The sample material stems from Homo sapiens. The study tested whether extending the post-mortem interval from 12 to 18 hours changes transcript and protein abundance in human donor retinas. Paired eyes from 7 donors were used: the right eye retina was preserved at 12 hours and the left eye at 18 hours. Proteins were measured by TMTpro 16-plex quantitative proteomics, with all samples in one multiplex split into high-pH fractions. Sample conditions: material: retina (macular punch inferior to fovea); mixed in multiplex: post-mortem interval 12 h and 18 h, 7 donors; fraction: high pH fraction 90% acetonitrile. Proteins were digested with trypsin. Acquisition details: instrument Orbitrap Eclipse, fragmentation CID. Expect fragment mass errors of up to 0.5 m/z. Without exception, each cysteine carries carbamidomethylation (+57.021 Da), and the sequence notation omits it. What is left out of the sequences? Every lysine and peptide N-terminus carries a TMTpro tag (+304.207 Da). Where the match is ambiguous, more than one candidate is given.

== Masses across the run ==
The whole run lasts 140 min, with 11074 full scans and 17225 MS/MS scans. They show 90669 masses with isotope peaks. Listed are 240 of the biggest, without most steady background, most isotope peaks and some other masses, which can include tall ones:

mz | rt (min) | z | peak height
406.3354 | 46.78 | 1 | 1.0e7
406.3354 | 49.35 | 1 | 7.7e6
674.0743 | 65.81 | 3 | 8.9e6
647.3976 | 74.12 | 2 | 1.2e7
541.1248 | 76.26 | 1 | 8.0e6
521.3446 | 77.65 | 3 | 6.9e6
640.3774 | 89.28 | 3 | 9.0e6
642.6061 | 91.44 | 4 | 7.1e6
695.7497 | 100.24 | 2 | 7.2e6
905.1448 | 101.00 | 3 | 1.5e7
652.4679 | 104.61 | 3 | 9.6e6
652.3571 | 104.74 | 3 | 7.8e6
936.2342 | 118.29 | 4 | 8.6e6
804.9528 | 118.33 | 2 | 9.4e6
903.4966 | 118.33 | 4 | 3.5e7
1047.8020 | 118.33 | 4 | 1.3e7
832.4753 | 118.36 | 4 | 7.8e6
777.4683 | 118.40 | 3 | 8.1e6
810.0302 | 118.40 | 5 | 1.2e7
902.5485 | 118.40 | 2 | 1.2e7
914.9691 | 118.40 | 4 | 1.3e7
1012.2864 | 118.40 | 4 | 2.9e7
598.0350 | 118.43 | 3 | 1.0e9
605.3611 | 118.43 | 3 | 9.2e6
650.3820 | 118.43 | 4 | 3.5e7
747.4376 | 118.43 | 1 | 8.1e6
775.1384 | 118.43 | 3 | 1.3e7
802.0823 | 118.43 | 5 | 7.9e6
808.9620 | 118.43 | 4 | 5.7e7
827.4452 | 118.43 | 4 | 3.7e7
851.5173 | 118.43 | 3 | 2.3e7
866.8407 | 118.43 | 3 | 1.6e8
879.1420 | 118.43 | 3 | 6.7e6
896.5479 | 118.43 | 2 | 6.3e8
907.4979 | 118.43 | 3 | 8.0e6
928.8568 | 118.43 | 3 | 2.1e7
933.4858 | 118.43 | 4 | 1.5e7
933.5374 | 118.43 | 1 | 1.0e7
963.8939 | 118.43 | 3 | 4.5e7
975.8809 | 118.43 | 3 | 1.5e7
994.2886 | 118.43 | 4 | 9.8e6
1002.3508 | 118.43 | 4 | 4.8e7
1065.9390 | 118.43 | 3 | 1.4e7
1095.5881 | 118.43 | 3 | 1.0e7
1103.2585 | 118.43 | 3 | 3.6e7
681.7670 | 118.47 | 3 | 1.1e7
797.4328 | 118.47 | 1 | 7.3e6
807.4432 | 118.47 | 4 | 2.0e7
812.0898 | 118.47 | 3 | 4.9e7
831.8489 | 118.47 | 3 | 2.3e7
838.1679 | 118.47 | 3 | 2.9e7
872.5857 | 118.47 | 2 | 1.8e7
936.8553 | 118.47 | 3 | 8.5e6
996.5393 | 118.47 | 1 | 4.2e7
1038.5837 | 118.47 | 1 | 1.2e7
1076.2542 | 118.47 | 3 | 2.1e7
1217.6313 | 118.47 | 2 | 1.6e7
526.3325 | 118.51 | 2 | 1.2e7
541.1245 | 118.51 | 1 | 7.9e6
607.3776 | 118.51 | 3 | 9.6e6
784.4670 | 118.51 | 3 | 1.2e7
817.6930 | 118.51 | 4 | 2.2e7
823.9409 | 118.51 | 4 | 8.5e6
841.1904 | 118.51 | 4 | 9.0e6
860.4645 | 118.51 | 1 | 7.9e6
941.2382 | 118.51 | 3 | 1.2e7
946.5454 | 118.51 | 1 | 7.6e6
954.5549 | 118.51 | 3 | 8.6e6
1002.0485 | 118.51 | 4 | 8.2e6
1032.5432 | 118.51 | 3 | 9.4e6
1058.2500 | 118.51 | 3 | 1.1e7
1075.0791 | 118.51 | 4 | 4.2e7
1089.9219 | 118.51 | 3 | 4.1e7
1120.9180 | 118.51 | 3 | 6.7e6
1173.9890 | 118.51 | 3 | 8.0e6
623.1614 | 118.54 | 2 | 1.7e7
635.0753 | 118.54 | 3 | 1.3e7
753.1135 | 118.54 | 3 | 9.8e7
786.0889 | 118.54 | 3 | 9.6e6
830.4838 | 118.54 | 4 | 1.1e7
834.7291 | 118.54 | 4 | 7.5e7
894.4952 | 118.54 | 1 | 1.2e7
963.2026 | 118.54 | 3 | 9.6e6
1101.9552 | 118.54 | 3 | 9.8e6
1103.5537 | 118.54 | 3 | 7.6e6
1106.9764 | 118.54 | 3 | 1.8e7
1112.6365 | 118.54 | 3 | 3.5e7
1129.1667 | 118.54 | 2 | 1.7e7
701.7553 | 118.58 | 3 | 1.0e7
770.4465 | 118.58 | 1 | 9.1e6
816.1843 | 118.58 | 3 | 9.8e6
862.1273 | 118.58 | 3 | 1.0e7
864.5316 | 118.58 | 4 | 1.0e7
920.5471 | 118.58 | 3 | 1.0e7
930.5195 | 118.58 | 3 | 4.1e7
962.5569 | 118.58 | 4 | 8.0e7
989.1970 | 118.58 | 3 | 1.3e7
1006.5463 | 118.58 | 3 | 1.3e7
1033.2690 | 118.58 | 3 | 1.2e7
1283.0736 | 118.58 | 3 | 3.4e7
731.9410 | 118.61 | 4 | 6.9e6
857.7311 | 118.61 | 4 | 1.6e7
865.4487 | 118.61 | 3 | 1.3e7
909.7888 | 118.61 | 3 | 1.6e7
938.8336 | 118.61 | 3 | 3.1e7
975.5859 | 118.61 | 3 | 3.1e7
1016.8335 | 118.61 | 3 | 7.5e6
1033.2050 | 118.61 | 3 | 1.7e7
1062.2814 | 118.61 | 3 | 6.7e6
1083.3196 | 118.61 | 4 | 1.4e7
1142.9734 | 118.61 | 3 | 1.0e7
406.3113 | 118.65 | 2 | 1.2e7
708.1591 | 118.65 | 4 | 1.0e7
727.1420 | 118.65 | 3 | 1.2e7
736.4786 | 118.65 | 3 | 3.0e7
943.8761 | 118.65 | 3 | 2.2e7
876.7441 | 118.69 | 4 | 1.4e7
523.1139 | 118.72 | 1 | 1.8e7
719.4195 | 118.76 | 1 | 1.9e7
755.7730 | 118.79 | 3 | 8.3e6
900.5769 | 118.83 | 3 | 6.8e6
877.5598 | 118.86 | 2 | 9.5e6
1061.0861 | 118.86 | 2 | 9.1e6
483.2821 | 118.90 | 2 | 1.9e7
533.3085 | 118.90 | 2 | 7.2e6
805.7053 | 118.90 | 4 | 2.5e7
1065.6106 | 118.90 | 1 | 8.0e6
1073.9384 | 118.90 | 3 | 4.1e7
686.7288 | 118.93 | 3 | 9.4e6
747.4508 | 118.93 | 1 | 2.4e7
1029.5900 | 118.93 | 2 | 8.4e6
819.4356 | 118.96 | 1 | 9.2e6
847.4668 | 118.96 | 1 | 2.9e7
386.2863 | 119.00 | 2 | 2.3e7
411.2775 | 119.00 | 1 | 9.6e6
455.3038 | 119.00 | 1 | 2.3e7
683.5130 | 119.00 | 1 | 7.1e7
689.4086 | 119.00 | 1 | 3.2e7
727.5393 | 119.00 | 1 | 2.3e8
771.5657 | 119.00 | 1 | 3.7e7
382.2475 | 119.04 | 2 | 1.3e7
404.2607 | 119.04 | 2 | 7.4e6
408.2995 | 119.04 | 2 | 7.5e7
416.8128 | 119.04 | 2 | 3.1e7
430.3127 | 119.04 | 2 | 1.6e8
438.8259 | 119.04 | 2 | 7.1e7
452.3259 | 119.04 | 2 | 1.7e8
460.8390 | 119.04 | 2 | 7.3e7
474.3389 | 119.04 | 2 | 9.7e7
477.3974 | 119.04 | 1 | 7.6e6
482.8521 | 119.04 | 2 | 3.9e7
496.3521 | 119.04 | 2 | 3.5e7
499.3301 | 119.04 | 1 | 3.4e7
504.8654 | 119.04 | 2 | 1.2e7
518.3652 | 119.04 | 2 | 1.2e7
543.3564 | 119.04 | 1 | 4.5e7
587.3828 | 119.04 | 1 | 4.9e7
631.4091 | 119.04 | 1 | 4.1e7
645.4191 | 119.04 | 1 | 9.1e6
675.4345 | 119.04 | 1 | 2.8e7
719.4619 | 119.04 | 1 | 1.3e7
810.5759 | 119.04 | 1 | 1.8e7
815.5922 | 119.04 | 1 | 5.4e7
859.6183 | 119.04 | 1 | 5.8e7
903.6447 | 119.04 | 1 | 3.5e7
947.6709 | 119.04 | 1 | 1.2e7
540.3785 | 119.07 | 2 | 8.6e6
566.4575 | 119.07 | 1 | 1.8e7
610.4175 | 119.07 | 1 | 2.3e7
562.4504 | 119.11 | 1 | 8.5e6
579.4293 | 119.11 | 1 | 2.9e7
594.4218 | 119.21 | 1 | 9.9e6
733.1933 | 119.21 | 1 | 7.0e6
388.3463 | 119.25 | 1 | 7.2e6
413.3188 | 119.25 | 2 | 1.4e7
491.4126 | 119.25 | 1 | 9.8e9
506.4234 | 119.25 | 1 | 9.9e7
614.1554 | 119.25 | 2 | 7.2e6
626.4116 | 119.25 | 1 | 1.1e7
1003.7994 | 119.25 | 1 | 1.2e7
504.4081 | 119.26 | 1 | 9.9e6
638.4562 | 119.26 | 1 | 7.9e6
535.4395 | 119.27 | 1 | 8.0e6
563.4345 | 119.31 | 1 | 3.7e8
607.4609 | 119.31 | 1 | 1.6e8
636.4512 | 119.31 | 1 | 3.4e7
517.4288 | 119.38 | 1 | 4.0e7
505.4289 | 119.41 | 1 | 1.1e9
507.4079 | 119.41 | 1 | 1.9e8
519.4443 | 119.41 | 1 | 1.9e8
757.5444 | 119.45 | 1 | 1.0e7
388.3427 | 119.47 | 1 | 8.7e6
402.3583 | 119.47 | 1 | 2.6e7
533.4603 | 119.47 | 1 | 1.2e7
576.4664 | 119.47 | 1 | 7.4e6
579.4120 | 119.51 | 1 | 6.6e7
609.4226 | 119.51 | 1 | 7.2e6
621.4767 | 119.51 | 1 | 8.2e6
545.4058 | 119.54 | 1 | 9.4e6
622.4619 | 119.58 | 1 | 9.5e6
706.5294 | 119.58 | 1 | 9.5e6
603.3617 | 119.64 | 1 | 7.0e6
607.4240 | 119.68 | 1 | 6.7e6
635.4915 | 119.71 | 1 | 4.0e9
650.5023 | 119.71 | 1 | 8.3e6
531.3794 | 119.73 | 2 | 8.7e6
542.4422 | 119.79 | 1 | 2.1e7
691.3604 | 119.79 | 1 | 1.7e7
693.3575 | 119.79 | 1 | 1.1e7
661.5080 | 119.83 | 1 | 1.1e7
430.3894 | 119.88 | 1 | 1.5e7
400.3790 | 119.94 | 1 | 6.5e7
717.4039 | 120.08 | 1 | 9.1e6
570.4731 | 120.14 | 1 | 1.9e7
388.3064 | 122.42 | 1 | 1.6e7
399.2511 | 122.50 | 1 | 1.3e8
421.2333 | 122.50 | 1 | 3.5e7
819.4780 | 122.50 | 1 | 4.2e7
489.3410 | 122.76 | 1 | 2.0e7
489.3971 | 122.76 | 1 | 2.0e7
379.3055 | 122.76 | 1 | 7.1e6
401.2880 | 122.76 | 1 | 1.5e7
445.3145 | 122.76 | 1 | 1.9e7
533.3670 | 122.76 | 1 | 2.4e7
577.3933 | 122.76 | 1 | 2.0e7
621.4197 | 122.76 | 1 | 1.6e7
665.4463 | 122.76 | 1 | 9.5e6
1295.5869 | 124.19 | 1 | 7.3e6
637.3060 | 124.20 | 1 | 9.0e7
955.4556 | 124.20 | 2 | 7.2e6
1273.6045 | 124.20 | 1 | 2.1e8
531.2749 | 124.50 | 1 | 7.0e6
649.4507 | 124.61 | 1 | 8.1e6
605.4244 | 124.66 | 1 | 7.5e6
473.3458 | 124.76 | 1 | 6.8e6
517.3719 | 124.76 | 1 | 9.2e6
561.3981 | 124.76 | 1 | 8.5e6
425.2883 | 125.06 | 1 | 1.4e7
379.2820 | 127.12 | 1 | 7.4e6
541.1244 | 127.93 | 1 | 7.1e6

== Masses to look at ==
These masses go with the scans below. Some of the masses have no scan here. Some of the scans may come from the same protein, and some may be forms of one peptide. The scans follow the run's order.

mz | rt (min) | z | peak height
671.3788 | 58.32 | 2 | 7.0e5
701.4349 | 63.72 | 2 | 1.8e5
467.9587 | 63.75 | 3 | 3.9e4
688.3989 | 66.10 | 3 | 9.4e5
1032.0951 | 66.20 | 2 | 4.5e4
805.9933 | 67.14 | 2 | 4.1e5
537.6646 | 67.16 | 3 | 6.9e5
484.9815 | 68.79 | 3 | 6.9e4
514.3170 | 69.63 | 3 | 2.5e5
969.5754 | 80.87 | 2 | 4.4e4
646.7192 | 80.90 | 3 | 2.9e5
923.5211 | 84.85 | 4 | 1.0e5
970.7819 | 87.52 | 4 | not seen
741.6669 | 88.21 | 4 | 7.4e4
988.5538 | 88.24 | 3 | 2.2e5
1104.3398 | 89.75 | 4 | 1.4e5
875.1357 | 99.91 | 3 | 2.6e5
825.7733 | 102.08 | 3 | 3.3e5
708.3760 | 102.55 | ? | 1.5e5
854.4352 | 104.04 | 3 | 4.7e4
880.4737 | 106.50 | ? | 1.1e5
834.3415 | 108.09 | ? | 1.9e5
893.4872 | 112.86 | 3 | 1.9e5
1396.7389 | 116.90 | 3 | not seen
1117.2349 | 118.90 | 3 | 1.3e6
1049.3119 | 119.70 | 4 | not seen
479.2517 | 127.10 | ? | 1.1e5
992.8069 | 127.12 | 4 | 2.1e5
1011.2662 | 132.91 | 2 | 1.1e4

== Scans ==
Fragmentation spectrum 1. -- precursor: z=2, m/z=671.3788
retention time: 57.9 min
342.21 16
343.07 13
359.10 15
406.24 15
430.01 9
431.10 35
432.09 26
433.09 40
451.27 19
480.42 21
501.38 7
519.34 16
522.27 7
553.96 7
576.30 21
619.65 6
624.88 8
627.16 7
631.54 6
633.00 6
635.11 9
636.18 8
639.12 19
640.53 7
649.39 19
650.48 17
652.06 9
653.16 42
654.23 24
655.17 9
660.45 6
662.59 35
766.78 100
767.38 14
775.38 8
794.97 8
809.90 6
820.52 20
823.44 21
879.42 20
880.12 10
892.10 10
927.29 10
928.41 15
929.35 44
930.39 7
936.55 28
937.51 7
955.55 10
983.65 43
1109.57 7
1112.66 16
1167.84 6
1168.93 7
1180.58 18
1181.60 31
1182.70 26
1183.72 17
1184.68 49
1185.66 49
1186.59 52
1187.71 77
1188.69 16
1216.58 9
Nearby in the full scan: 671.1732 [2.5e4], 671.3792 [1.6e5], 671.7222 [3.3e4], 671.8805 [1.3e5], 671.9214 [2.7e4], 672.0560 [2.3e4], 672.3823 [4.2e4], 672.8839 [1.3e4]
Fragment ions:
359.10 → y3
522.27 → y4
823.44 → y7
936.55 → y8
406.24 → b1
519.34 → b2
576.30 → b3
820.52 → b5
983.65 → b6
1167.84 → b8
342.21 → y3-17
501.38 → b2-18
955.55 → a6
662.59 → p-18^2+
937.51 → y8 isotope
Proposed sequence: TLGPFYPSR (confident)
From: Alpha-crystallin A chain (CRYAA, P02489)

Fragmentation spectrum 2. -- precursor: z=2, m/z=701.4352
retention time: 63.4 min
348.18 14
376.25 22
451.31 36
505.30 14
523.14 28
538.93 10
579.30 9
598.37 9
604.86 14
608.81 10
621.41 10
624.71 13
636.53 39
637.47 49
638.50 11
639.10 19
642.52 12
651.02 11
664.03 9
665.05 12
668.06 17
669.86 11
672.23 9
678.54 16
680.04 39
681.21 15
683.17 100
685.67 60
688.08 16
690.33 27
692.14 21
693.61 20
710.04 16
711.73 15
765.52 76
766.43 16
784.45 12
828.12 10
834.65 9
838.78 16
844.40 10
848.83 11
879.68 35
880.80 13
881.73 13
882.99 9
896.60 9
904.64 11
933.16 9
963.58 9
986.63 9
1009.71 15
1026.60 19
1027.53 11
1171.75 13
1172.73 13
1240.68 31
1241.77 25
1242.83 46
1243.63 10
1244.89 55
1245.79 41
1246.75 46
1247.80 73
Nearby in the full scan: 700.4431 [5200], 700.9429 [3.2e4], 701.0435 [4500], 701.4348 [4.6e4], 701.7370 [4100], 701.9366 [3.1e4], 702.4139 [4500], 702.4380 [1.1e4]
Fragment ions:
451.31 → y1
637.47 → y3
879.68 → y5
1026.60 → y6
376.25 → b1
636.53 → b3
765.52 → b4
505.30 → b2-18
348.18 → a1
638.50 → y3 isotope
880.80 → y5 isotope
1027.53 → y6 isotope
Proposed sequence: AFLESVK (probable)
From: Peripherin-2 (PRPH2, P23942)

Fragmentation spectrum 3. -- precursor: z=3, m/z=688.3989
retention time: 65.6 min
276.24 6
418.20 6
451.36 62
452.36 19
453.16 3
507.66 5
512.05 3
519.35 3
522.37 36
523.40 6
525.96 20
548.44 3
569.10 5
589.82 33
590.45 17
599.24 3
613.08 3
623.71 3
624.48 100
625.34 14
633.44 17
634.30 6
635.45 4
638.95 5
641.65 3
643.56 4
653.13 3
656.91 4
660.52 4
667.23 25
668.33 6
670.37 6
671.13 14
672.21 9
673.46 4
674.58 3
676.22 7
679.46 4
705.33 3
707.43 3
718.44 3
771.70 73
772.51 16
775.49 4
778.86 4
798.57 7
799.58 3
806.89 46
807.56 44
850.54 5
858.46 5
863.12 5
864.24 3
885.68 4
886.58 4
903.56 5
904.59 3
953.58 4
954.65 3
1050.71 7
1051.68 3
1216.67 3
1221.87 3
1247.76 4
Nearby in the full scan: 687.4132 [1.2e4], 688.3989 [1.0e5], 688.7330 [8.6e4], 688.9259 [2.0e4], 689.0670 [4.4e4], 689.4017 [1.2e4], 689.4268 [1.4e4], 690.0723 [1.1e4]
Fragment ions:
451.36 → y1
522.37 → y2
798.57 → y4
519.35 → b2
775.49 → b4
903.56 → b5
1050.71 → b6
525.96 → b6^2+
589.82 → b7^2+
633.44 → b8^2+
771.70 → b10^2+
806.89 → b11^2+
886.58 → b5-17
624.48 → b8-18^2+
452.36 → y1 isotope
523.40 → y2 isotope
799.58 → y4 isotope
904.59 → b5 isotope
1051.68 → b6 isotope
Proposed sequence: ITQQQFQSIYAK (confident)
From: Recoverin (RCVRN, P35243)

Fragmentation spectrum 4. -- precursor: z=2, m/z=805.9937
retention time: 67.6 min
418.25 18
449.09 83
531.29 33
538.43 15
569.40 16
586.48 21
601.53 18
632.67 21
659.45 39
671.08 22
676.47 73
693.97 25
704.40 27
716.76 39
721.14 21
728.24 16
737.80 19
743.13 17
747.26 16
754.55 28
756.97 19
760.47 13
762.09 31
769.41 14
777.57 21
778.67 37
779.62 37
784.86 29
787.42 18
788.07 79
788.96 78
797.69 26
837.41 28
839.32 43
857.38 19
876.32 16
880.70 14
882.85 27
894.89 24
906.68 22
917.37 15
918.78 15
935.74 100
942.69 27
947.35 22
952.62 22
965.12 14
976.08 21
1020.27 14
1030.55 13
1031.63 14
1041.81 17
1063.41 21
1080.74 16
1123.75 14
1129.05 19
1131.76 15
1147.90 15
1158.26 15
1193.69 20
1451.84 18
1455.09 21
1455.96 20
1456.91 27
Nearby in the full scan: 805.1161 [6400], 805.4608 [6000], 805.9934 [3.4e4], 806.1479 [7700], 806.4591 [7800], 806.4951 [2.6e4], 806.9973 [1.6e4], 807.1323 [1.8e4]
Fragment ions:
676.47 → y3
952.62 → y5
1080.74 → y6
1193.69 → y7
418.25 → b1
531.29 → b2
659.45 → b3
Proposed sequence: LIQFEPQK (probable)
From: Recoverin (RCVRN, P35243)

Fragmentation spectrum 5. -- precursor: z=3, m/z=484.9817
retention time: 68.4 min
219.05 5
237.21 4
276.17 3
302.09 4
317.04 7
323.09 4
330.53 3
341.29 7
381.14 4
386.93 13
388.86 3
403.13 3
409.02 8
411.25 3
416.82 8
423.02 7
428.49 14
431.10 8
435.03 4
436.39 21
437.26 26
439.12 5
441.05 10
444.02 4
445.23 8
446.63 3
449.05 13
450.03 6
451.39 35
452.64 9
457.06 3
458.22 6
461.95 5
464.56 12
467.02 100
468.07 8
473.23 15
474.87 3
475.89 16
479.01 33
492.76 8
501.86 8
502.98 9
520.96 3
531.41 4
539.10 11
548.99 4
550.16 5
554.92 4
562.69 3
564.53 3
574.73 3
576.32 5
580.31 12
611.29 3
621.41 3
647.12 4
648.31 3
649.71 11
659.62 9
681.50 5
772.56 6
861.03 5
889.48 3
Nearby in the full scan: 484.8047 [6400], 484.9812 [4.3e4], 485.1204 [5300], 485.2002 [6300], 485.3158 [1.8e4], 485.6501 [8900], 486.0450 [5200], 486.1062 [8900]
Fragment ions:
451.39 → y1
580.31 → y2
681.50 → y3
461.95 → y5^2+
531.41 → b2
659.62 → b3
772.56 → b4
386.93 → b4^2+
437.26 → b5^2+
428.49 → b5-18^2+
492.76 → b6-18^2+
479.01 → p-18^3+
Proposed sequence: LLQLTEK (likely)

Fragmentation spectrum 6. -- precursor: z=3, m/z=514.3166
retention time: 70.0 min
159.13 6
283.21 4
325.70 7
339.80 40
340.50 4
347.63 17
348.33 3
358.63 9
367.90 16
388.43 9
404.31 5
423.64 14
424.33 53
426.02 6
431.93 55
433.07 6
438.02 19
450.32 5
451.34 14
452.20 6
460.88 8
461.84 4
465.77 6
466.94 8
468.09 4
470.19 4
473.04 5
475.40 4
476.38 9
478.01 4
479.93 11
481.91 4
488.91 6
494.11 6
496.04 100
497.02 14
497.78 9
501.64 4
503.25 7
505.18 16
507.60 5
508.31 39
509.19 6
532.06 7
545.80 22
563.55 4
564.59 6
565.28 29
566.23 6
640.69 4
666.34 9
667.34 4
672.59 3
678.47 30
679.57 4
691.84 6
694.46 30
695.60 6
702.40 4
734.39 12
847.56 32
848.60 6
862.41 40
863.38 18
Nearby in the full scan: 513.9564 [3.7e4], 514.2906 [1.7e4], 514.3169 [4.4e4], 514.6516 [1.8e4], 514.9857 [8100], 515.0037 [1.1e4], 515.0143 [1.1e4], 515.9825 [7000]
Fragment ions:
451.34 → y1
678.47 → y3
339.80 → y3^2+
862.41 → y5
431.93 → y5^2+
505.18 → y6^2+
481.91 → b6^2+
545.80 → b7^2+
508.31 → p-18^3+
Proposed sequence: LNFPSVQK (possible)
From: Alpha-2-macroglobulin-like protein 1 (A2ML1, A8K2U0), if the peptide is right

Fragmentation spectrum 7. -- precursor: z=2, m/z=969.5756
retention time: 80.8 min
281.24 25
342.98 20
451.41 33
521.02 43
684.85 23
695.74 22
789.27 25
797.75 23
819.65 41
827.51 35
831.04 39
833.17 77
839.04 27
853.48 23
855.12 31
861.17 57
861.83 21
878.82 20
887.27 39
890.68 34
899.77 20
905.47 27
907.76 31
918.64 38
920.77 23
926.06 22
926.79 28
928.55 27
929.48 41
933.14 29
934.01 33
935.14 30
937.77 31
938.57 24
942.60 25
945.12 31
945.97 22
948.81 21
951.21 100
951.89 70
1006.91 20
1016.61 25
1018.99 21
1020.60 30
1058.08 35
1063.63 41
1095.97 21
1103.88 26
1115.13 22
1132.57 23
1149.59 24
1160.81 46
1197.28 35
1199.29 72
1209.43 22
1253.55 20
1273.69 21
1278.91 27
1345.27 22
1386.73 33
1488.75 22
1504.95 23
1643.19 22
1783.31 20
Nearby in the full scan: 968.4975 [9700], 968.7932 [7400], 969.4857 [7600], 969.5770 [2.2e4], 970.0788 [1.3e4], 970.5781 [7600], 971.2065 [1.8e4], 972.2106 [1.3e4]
Fragment ions:
451.41 → y1
907.76 → y5
1020.60 → y6
1149.59 → y7
1278.91 → y8
1504.95 → y10
918.64 → b5
1386.73 → b9
Proposed sequence: EILEELQLNTK (probable)
From: Recoverin (RCVRN, P35243)

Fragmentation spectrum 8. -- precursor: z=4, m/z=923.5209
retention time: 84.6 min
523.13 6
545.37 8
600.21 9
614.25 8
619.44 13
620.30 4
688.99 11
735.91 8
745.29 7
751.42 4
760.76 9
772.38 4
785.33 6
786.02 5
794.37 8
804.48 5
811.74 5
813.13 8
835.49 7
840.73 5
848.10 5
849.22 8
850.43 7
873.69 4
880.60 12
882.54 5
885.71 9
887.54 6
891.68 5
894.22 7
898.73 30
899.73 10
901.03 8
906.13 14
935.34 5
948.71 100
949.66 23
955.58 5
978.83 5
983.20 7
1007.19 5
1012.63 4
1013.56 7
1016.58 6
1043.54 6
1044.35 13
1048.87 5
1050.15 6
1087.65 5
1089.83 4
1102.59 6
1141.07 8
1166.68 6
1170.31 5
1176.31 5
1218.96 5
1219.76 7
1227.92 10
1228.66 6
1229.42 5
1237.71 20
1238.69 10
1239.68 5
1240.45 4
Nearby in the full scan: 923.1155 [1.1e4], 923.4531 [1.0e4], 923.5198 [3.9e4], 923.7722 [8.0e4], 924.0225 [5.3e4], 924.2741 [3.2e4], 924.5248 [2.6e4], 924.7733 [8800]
Fragment ions:
545.37 → y4
955.58 → y8
1012.63 → y9
1237.71 → y11
619.44 → y11^2+
898.73 → y17^2+
1141.07 → b15^2+
1227.92 → b17^2+ or b5
1238.69 → y11 isotope
Proposed sequence: KDLYVQTLQVVPAESSSPQGPLTVLQER (probable)
From: Arrestin-C (ARR3, P36575)

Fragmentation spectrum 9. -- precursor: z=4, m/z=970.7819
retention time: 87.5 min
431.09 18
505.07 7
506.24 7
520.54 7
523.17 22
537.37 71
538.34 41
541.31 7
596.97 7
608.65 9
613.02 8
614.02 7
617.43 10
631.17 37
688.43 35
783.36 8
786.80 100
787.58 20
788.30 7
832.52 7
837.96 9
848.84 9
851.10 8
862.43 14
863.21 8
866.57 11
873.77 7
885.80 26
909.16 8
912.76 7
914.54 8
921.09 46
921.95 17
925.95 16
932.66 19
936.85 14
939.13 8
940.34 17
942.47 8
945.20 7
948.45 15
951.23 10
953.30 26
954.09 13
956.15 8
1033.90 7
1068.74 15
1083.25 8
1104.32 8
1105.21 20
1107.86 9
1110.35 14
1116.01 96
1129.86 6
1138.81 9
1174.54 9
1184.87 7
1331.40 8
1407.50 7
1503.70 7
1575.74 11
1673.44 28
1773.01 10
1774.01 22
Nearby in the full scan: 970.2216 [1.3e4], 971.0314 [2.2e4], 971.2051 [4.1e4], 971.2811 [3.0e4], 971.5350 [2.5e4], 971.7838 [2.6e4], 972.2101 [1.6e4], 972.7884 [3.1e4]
Fragment ions:
537.37 → y5
783.36 → y7
1331.40 → y12
1575.74 → y14
788.30 → y14^2+
936.85 → y18^2+
1033.90 → b5
617.43 → b7^2+
688.43 → b9^2+
786.80 → b11^2+
885.80 → b13^2+
921.09 → b14^2+
1129.86 → b6-17
Proposed sequence: KPAAGLSAAPVPTAPAAGAPLMDFGNDFVPPAPR (probable)
From: Reticulon-4 (RTN4, Q9NQC3)

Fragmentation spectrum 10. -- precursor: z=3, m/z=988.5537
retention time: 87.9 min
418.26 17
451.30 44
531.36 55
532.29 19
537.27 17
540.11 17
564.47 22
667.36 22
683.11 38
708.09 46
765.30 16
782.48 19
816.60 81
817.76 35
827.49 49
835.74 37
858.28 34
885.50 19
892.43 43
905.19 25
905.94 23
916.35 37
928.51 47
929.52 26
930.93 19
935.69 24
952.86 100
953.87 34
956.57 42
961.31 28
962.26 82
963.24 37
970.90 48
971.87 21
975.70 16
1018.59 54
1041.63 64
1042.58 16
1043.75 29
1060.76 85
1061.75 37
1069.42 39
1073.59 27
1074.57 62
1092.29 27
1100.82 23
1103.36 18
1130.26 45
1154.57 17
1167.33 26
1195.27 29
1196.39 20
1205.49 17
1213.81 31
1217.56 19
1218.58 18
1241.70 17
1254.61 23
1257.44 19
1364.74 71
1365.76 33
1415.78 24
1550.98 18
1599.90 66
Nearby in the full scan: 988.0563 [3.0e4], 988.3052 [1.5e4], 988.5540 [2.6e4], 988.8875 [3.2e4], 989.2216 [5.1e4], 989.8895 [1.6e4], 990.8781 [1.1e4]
Fragment ions:
451.30 → y1
667.36 → y3
827.49 → y4
928.51 → y5
1041.63 → y6
1154.57 → y7
1364.74 → y9
683.11 → y9^2+
952.86 → y14^2+
1074.57 → y16^2+
1217.56 → y19^2+
418.26 → b1
531.36 → b2
816.60 → b5
1060.76 → b7
708.09 → b10^2+
1599.90 → b12
905.94 → b14^2+
962.26 → b15^2+
1018.59 → b16^2+
1069.42 → b17^2+
1213.81 → b19^2+
1257.44 → b20^2+
532.29 → b2 isotope
817.76 → b5 isotope
929.52 → y5 isotope
1042.58 → y6 isotope
1061.75 → b7 isotope
1365.76 → y9 isotope
Proposed sequence: IIPSTPFPQEGQPLILTCESK (confident)
From: Cell adhesion molecule 2 (CADM2, Q8N3J6)

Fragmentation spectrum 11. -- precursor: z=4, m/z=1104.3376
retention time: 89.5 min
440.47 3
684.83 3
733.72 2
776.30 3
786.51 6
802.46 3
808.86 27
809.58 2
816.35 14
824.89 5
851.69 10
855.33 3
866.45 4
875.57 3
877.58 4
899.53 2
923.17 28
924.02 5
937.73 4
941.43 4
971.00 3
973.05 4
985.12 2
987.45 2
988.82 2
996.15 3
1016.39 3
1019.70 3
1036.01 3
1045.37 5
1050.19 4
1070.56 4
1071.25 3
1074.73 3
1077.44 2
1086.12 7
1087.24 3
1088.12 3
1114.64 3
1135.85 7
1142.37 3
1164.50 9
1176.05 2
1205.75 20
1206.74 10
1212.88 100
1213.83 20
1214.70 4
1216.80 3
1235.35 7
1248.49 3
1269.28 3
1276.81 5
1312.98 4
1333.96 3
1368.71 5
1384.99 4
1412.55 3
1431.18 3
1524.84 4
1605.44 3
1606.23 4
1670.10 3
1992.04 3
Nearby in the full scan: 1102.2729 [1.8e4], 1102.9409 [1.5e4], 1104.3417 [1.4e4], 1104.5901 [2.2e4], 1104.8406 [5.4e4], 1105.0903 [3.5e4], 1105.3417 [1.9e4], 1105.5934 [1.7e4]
Fragment ions:
941.43 → y5
1368.71 → y9
1135.85 → y15^2+
1164.50 → y16^2+
1212.88 → y17^2+
808.86 → y17^3+
1276.81 → y18^2+
851.69 → y18^3+
923.17 → y20^3+
1605.44 → y24^2+
877.58 → b5
1205.75 → b8
809.58 → y4-17
1206.74 → b8 isotope
Proposed sequence: TLQMVTNLPCSVTLQPGPEDAGKPCGIDFEVK (probable)
From: Arrestin-C (ARR3, P36575)

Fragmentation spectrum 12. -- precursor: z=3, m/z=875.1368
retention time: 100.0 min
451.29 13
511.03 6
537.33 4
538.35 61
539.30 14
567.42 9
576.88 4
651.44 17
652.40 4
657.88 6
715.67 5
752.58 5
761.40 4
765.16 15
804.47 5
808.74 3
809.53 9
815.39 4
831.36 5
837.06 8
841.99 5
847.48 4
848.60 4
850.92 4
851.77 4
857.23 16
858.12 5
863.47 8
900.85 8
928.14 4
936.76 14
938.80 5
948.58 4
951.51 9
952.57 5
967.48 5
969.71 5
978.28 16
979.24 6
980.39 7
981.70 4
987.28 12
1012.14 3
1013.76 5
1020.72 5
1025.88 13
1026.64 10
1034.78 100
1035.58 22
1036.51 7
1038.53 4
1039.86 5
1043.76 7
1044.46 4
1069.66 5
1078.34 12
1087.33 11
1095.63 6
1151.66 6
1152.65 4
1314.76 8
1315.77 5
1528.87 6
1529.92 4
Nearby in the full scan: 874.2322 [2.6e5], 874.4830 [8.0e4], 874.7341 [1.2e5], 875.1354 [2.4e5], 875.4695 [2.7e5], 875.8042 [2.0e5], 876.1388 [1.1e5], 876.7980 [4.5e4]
Fragment ions:
451.29 → y1
538.35 → y2
651.44 → y3
752.58 → y4
809.53 → y5
1095.63 → y8
837.06 → y13^2+
804.47 → b4
951.51 → b5
1038.53 → b6
1151.66 → b7
1314.76 → b8
1528.87 → b10
765.16 → b10^2+
850.92 → b12^2+
936.76 → b14^2+
987.28 → b15^2+
1087.33 → b17^2+
841.99 → b12-18^2+
1034.78 → b16-18^2+
539.30 → y2 isotope
652.40 → y3 isotope
952.57 → b5 isotope
1152.65 → b7 isotope
1315.77 → b8 isotope
1529.92 → b10 isotope
Proposed sequence: LEWAFSLYDVDGNGTISK (confident)
From: Recoverin (RCVRN, P35243)

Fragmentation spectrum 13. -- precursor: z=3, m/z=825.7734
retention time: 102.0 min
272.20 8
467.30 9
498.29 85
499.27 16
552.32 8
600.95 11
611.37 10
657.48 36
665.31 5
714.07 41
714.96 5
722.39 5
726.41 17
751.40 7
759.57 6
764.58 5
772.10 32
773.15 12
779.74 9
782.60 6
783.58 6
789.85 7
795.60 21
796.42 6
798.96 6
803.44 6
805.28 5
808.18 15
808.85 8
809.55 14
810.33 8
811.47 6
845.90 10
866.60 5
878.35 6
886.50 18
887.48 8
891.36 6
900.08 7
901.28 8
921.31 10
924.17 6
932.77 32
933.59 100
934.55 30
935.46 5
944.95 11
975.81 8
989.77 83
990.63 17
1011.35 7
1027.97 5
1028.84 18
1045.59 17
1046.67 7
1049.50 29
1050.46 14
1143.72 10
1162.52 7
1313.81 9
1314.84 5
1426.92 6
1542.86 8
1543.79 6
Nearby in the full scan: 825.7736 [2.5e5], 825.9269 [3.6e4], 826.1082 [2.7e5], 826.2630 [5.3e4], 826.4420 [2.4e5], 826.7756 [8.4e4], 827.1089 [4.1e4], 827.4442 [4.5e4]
Fragment ions:
272.20 → y2
498.29 → y4
611.37 → y5
726.41 → y6
886.50 → y7
1049.50 → y8
1162.52 → y9
1542.86 → y13
772.10 → y13^2+
467.30 → b6^2+
1143.72 → b8
600.95 → b9^2+
1313.81 → b10
657.48 → b10^2+
1426.92 → b11
714.07 → b11^2+
795.60 → b12^2+
932.77 → b14^2+
989.77 → b15^2+
803.44 → b5-17
866.60 → b13-18^2+
924.17 → b14-18^2+
499.27 → y4 isotope
887.48 → y7 isotope
1050.46 → y8 isotope
1314.84 → b10 isotope
1543.79 → y13 isotope
Proposed sequence: SAGWNIPIGLLYCDLPEPR (confident)
From: Serotransferrin (TF, P02787)

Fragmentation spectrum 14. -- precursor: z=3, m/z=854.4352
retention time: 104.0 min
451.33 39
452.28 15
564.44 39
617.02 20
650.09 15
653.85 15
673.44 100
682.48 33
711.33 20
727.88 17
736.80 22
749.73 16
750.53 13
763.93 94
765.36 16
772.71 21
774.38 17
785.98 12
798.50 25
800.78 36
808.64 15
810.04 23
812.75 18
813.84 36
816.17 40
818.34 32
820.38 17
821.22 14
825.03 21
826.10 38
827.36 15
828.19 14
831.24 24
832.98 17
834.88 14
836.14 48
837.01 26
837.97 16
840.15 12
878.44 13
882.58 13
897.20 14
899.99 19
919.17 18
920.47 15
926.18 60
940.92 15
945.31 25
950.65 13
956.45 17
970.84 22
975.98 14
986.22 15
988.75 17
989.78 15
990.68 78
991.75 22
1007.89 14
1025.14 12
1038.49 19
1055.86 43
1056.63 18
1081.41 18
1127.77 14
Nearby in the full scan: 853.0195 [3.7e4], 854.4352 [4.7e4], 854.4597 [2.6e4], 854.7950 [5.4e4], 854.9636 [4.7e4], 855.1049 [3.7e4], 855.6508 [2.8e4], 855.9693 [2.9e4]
Fragment ions:
451.33 → y1
564.44 → y2
711.33 → y3
798.50 → y4
736.80 → b9^2+
882.58 → b11^2+
990.68 → b13-18^2+
818.34 → y10^2+ or b10^2+
1055.86 → b14^2+ or y14^2+
Proposed sequence: FSEEELCSWYQSFLK (confident)
From: Recoverin (RCVRN, P35243)

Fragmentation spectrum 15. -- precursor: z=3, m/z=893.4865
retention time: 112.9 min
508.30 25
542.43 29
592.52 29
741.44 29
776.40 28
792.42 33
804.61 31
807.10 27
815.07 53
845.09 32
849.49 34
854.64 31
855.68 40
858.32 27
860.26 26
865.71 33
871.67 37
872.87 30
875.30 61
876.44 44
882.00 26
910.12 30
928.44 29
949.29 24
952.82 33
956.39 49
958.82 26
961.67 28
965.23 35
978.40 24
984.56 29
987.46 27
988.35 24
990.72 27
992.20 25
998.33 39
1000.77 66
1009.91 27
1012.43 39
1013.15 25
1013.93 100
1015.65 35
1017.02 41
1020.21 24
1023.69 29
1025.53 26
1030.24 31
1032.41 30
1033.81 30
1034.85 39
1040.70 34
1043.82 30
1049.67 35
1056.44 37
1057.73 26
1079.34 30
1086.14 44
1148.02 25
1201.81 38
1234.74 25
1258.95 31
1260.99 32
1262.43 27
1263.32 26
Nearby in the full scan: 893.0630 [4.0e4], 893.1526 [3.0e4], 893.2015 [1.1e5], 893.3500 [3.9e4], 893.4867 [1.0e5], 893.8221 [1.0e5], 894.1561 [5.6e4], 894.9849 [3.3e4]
Fragment ions:
508.30 → y2
792.42 → y4
1049.67 → y6
952.82 → y13^2+
961.67 → b5
1012.43 → b14^2+
1086.14 → b15^2+
Proposed sequence: EDLIWELLNQAQEHFGK (probable)
From: Serotransferrin (TF, P02787)

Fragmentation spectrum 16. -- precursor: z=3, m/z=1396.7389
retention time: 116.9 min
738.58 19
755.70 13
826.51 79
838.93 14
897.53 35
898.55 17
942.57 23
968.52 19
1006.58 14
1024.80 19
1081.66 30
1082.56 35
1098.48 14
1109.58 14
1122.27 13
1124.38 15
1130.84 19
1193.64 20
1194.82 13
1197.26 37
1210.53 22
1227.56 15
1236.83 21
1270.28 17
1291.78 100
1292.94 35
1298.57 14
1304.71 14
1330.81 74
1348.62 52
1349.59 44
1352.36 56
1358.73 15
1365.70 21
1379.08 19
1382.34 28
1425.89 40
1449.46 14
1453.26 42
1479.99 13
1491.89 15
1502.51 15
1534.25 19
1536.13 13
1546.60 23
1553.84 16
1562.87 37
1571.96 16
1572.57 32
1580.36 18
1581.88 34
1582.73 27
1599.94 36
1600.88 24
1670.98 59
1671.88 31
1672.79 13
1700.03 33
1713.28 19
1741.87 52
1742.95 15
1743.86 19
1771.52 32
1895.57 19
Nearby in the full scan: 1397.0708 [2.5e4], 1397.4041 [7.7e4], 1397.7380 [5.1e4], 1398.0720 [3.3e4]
Fragment ions:
826.51 → y4
897.53 → y5
968.52 → y6
1081.66 → y7
1291.78 → y9
1491.89 → y11
1562.87 → y12
1599.94 → b11
1670.98 → b12
1741.87 → b13
1449.46 → b24^2+
1581.88 → b11-18
1304.71 → b21-18^2+
1571.96 → a11
1006.58 → y16^2+ or b16-18^2+
898.55 → y5 isotope
1292.94 → y9 isotope
1582.73 → b11-18 isotope
1600.88 → b11 isotope
1671.88 → b12 isotope
1742.95 → b13 isotope
Proposed sequence: TVFIQEFTETVAANSSFSQSFAVTPILAASCQK (probable)
From: Arrestin-C (ARR3, P36575)

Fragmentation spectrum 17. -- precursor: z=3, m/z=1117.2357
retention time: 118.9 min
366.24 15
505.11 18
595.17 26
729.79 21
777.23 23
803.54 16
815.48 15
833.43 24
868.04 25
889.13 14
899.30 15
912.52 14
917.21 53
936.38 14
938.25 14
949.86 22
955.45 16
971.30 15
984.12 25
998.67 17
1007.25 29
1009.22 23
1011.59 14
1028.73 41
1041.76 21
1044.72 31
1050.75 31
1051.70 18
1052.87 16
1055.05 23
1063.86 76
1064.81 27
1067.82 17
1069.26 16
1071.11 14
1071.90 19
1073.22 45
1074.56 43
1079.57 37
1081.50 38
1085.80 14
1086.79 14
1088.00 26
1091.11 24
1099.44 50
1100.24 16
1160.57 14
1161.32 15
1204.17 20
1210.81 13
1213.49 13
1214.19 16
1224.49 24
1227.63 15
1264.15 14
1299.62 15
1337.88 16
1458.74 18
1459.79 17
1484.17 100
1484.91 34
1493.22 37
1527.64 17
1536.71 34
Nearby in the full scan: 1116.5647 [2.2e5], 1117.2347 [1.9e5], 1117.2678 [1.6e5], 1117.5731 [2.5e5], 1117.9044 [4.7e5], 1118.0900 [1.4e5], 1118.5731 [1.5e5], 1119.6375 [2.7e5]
Fragment ions:
366.24 → y3
1224.49 → y11
1337.88 → y12
955.45 → b5
1458.74 → b10
949.86 → b13^2+
1007.25 → b14^2+
1063.86 → b15^2+
1493.22 → b23^2+
1536.71 → b24^2+
1459.79 → b10 isotope
Proposed sequence: LFDQFFGEGLFEYDLLPFLSSTISPY (possible)
From: Alpha-crystallin A chain (CRYAA, P02489), if the peptide is right

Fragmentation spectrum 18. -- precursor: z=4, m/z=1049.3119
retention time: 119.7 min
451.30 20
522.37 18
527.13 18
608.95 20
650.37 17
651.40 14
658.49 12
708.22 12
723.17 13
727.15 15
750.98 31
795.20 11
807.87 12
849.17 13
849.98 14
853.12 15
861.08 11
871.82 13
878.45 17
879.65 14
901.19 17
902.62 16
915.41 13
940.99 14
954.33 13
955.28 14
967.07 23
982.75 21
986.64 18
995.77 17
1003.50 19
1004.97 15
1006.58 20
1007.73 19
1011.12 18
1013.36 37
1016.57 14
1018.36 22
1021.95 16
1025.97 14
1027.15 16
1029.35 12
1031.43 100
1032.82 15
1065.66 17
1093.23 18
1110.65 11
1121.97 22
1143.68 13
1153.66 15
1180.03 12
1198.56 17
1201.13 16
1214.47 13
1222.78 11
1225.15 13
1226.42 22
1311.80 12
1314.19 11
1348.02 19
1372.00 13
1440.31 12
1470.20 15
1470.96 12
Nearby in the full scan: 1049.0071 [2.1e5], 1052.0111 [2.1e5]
Fragment ions:
451.30 → y1
522.37 → y2
650.37 → y4
878.45 → y6
1032.82 → y17^2+
750.98 → b12^2+
1065.66 → b18^2+
1372.00 → b24^2+
1198.56 → b9-18
Proposed sequence: YFVSSGSIAVNADSSVQLLAEEAVTLDMLDLGAAK selected as M+1 (possible)
From: ATP synthase F(1) complex subunit delta, mitochondrial (ATP5F1D, P30049), if the peptide is right

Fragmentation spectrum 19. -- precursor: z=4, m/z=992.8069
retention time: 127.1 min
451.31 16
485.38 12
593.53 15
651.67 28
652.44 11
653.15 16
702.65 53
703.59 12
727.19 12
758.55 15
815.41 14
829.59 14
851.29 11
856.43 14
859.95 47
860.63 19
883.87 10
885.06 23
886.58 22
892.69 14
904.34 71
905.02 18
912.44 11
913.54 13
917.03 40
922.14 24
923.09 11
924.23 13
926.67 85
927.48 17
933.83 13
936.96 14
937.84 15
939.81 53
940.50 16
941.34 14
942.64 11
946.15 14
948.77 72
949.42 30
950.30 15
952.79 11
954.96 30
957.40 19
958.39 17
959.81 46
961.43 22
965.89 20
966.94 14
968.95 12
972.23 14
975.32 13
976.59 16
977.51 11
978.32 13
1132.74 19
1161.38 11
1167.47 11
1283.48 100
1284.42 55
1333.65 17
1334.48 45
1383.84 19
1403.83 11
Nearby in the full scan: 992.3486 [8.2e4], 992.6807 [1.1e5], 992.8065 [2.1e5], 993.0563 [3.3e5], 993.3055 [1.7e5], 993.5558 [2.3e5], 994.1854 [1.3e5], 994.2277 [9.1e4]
Fragment ions:
451.31 → y1
892.69 → y6
1161.38 → y20^2+
1283.48 → y22^2+
1333.65 → y23^2+
758.55 → b4
829.59 → b5
1403.83 → b11
702.65 → b11^2+
913.54 → b6-17
Proposed sequence: NILIATGSEVTPFPGITIDEDTIVSSTGALSLK (probable)
From: Dihydrolipoyl dehydrogenase, mitochondrial (DLD, P09622)

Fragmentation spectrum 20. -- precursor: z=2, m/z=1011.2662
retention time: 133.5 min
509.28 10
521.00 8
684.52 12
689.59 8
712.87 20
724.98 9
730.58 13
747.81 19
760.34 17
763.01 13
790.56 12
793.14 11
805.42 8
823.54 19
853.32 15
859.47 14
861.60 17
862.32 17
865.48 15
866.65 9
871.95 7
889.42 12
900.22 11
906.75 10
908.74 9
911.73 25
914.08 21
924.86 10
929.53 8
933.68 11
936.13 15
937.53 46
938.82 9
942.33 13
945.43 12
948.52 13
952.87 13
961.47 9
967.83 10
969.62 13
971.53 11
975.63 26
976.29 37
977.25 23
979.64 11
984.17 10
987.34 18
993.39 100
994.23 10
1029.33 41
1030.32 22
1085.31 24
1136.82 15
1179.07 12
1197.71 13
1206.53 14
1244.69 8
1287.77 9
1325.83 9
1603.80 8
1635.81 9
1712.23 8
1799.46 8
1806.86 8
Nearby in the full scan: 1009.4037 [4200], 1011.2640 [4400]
Fragment ions: no ion series assigned
Proposed sequence: no peptide assigned

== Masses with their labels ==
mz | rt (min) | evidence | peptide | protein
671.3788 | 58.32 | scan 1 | TLGPFYPSR | CRYAA
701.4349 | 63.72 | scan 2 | AFLESVK | PRPH2
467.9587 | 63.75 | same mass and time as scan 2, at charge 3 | AFLESVK | PRPH2
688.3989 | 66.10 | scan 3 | ITQQQFQSIYAK | RCVRN
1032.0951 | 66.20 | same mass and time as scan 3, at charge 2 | ITQQQFQSIYAK | RCVRN
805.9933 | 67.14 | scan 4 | LIQFEPQK | RCVRN
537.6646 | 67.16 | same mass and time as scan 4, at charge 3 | LIQFEPQK | RCVRN
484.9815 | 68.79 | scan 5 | LLQLTEK (uncertain) | -
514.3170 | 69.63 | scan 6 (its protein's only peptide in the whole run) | LNFPSVQK (uncertain) | A2ML1, if the peptide is right (rests on one peptide)
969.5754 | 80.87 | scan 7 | EILEELQLNTK | RCVRN
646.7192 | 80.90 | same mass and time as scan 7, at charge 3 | EILEELQLNTK | RCVRN
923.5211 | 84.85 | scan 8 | KDLYVQTLQVVPAESSSPQGPLTVLQER | ARR3
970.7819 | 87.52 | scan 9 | KPAAGLSAAPVPTAPAAGAPLMDFGNDFVPPAPR | RTN4
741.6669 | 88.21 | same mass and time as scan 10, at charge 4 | IIPSTPFPQEGQPLILTCESK | CADM2
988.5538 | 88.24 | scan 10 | IIPSTPFPQEGQPLILTCESK | CADM2
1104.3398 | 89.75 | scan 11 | TLQMVTNLPCSVTLQPGPEDAGKPCGIDFEVK | ARR3
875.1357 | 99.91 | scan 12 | LEWAFSLYDVDGNGTISK | RCVRN
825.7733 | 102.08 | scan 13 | SAGWNIPIGLLYCDLPEPR | TF
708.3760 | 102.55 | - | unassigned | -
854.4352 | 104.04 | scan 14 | FSEEELCSWYQSFLK | RCVRN
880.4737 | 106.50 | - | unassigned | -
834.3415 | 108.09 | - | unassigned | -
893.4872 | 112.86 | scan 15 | EDLIWELLNQAQEHFGK | TF
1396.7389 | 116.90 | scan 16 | TVFIQEFTETVAANSSFSQSFAVTPILAASCQK | ARR3
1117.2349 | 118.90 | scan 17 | LFDQFFGEGLFEYDLLPFLSSTISPY (uncertain) | CRYAA, if the peptide is right
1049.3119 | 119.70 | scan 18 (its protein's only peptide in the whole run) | YFVSSGSIAVNADSSVQLLAEEAVTLDMLDLGAAK selected as M+1 (uncertain) | ATP5F1D, if the peptide is right (rests on one peptide)
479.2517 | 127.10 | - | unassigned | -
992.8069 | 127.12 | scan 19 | NILIATGSEVTPFPGITIDEDTIVSSTGALSLK | DLD
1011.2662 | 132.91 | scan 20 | unassigned | -

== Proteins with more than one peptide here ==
- Scans 3, 4, 7, 12 and 14: 5 peptides of Recoverin (RCVRN, P35243). These scans cover residues 12-37, 44-55, 102-119 and 185-192 of its 200 residues.
- Scans 8, 11 and 16: 3 peptides of Arrestin-C (ARR3, P36575). These scans cover residues 73-100, 113-144 and 249-281 of its 388 residues.
- Scans 13 and 15: 2 peptides of Serotransferrin (TF, P02787). These scans cover residues 144-162 and 279-295 of its 698 residues.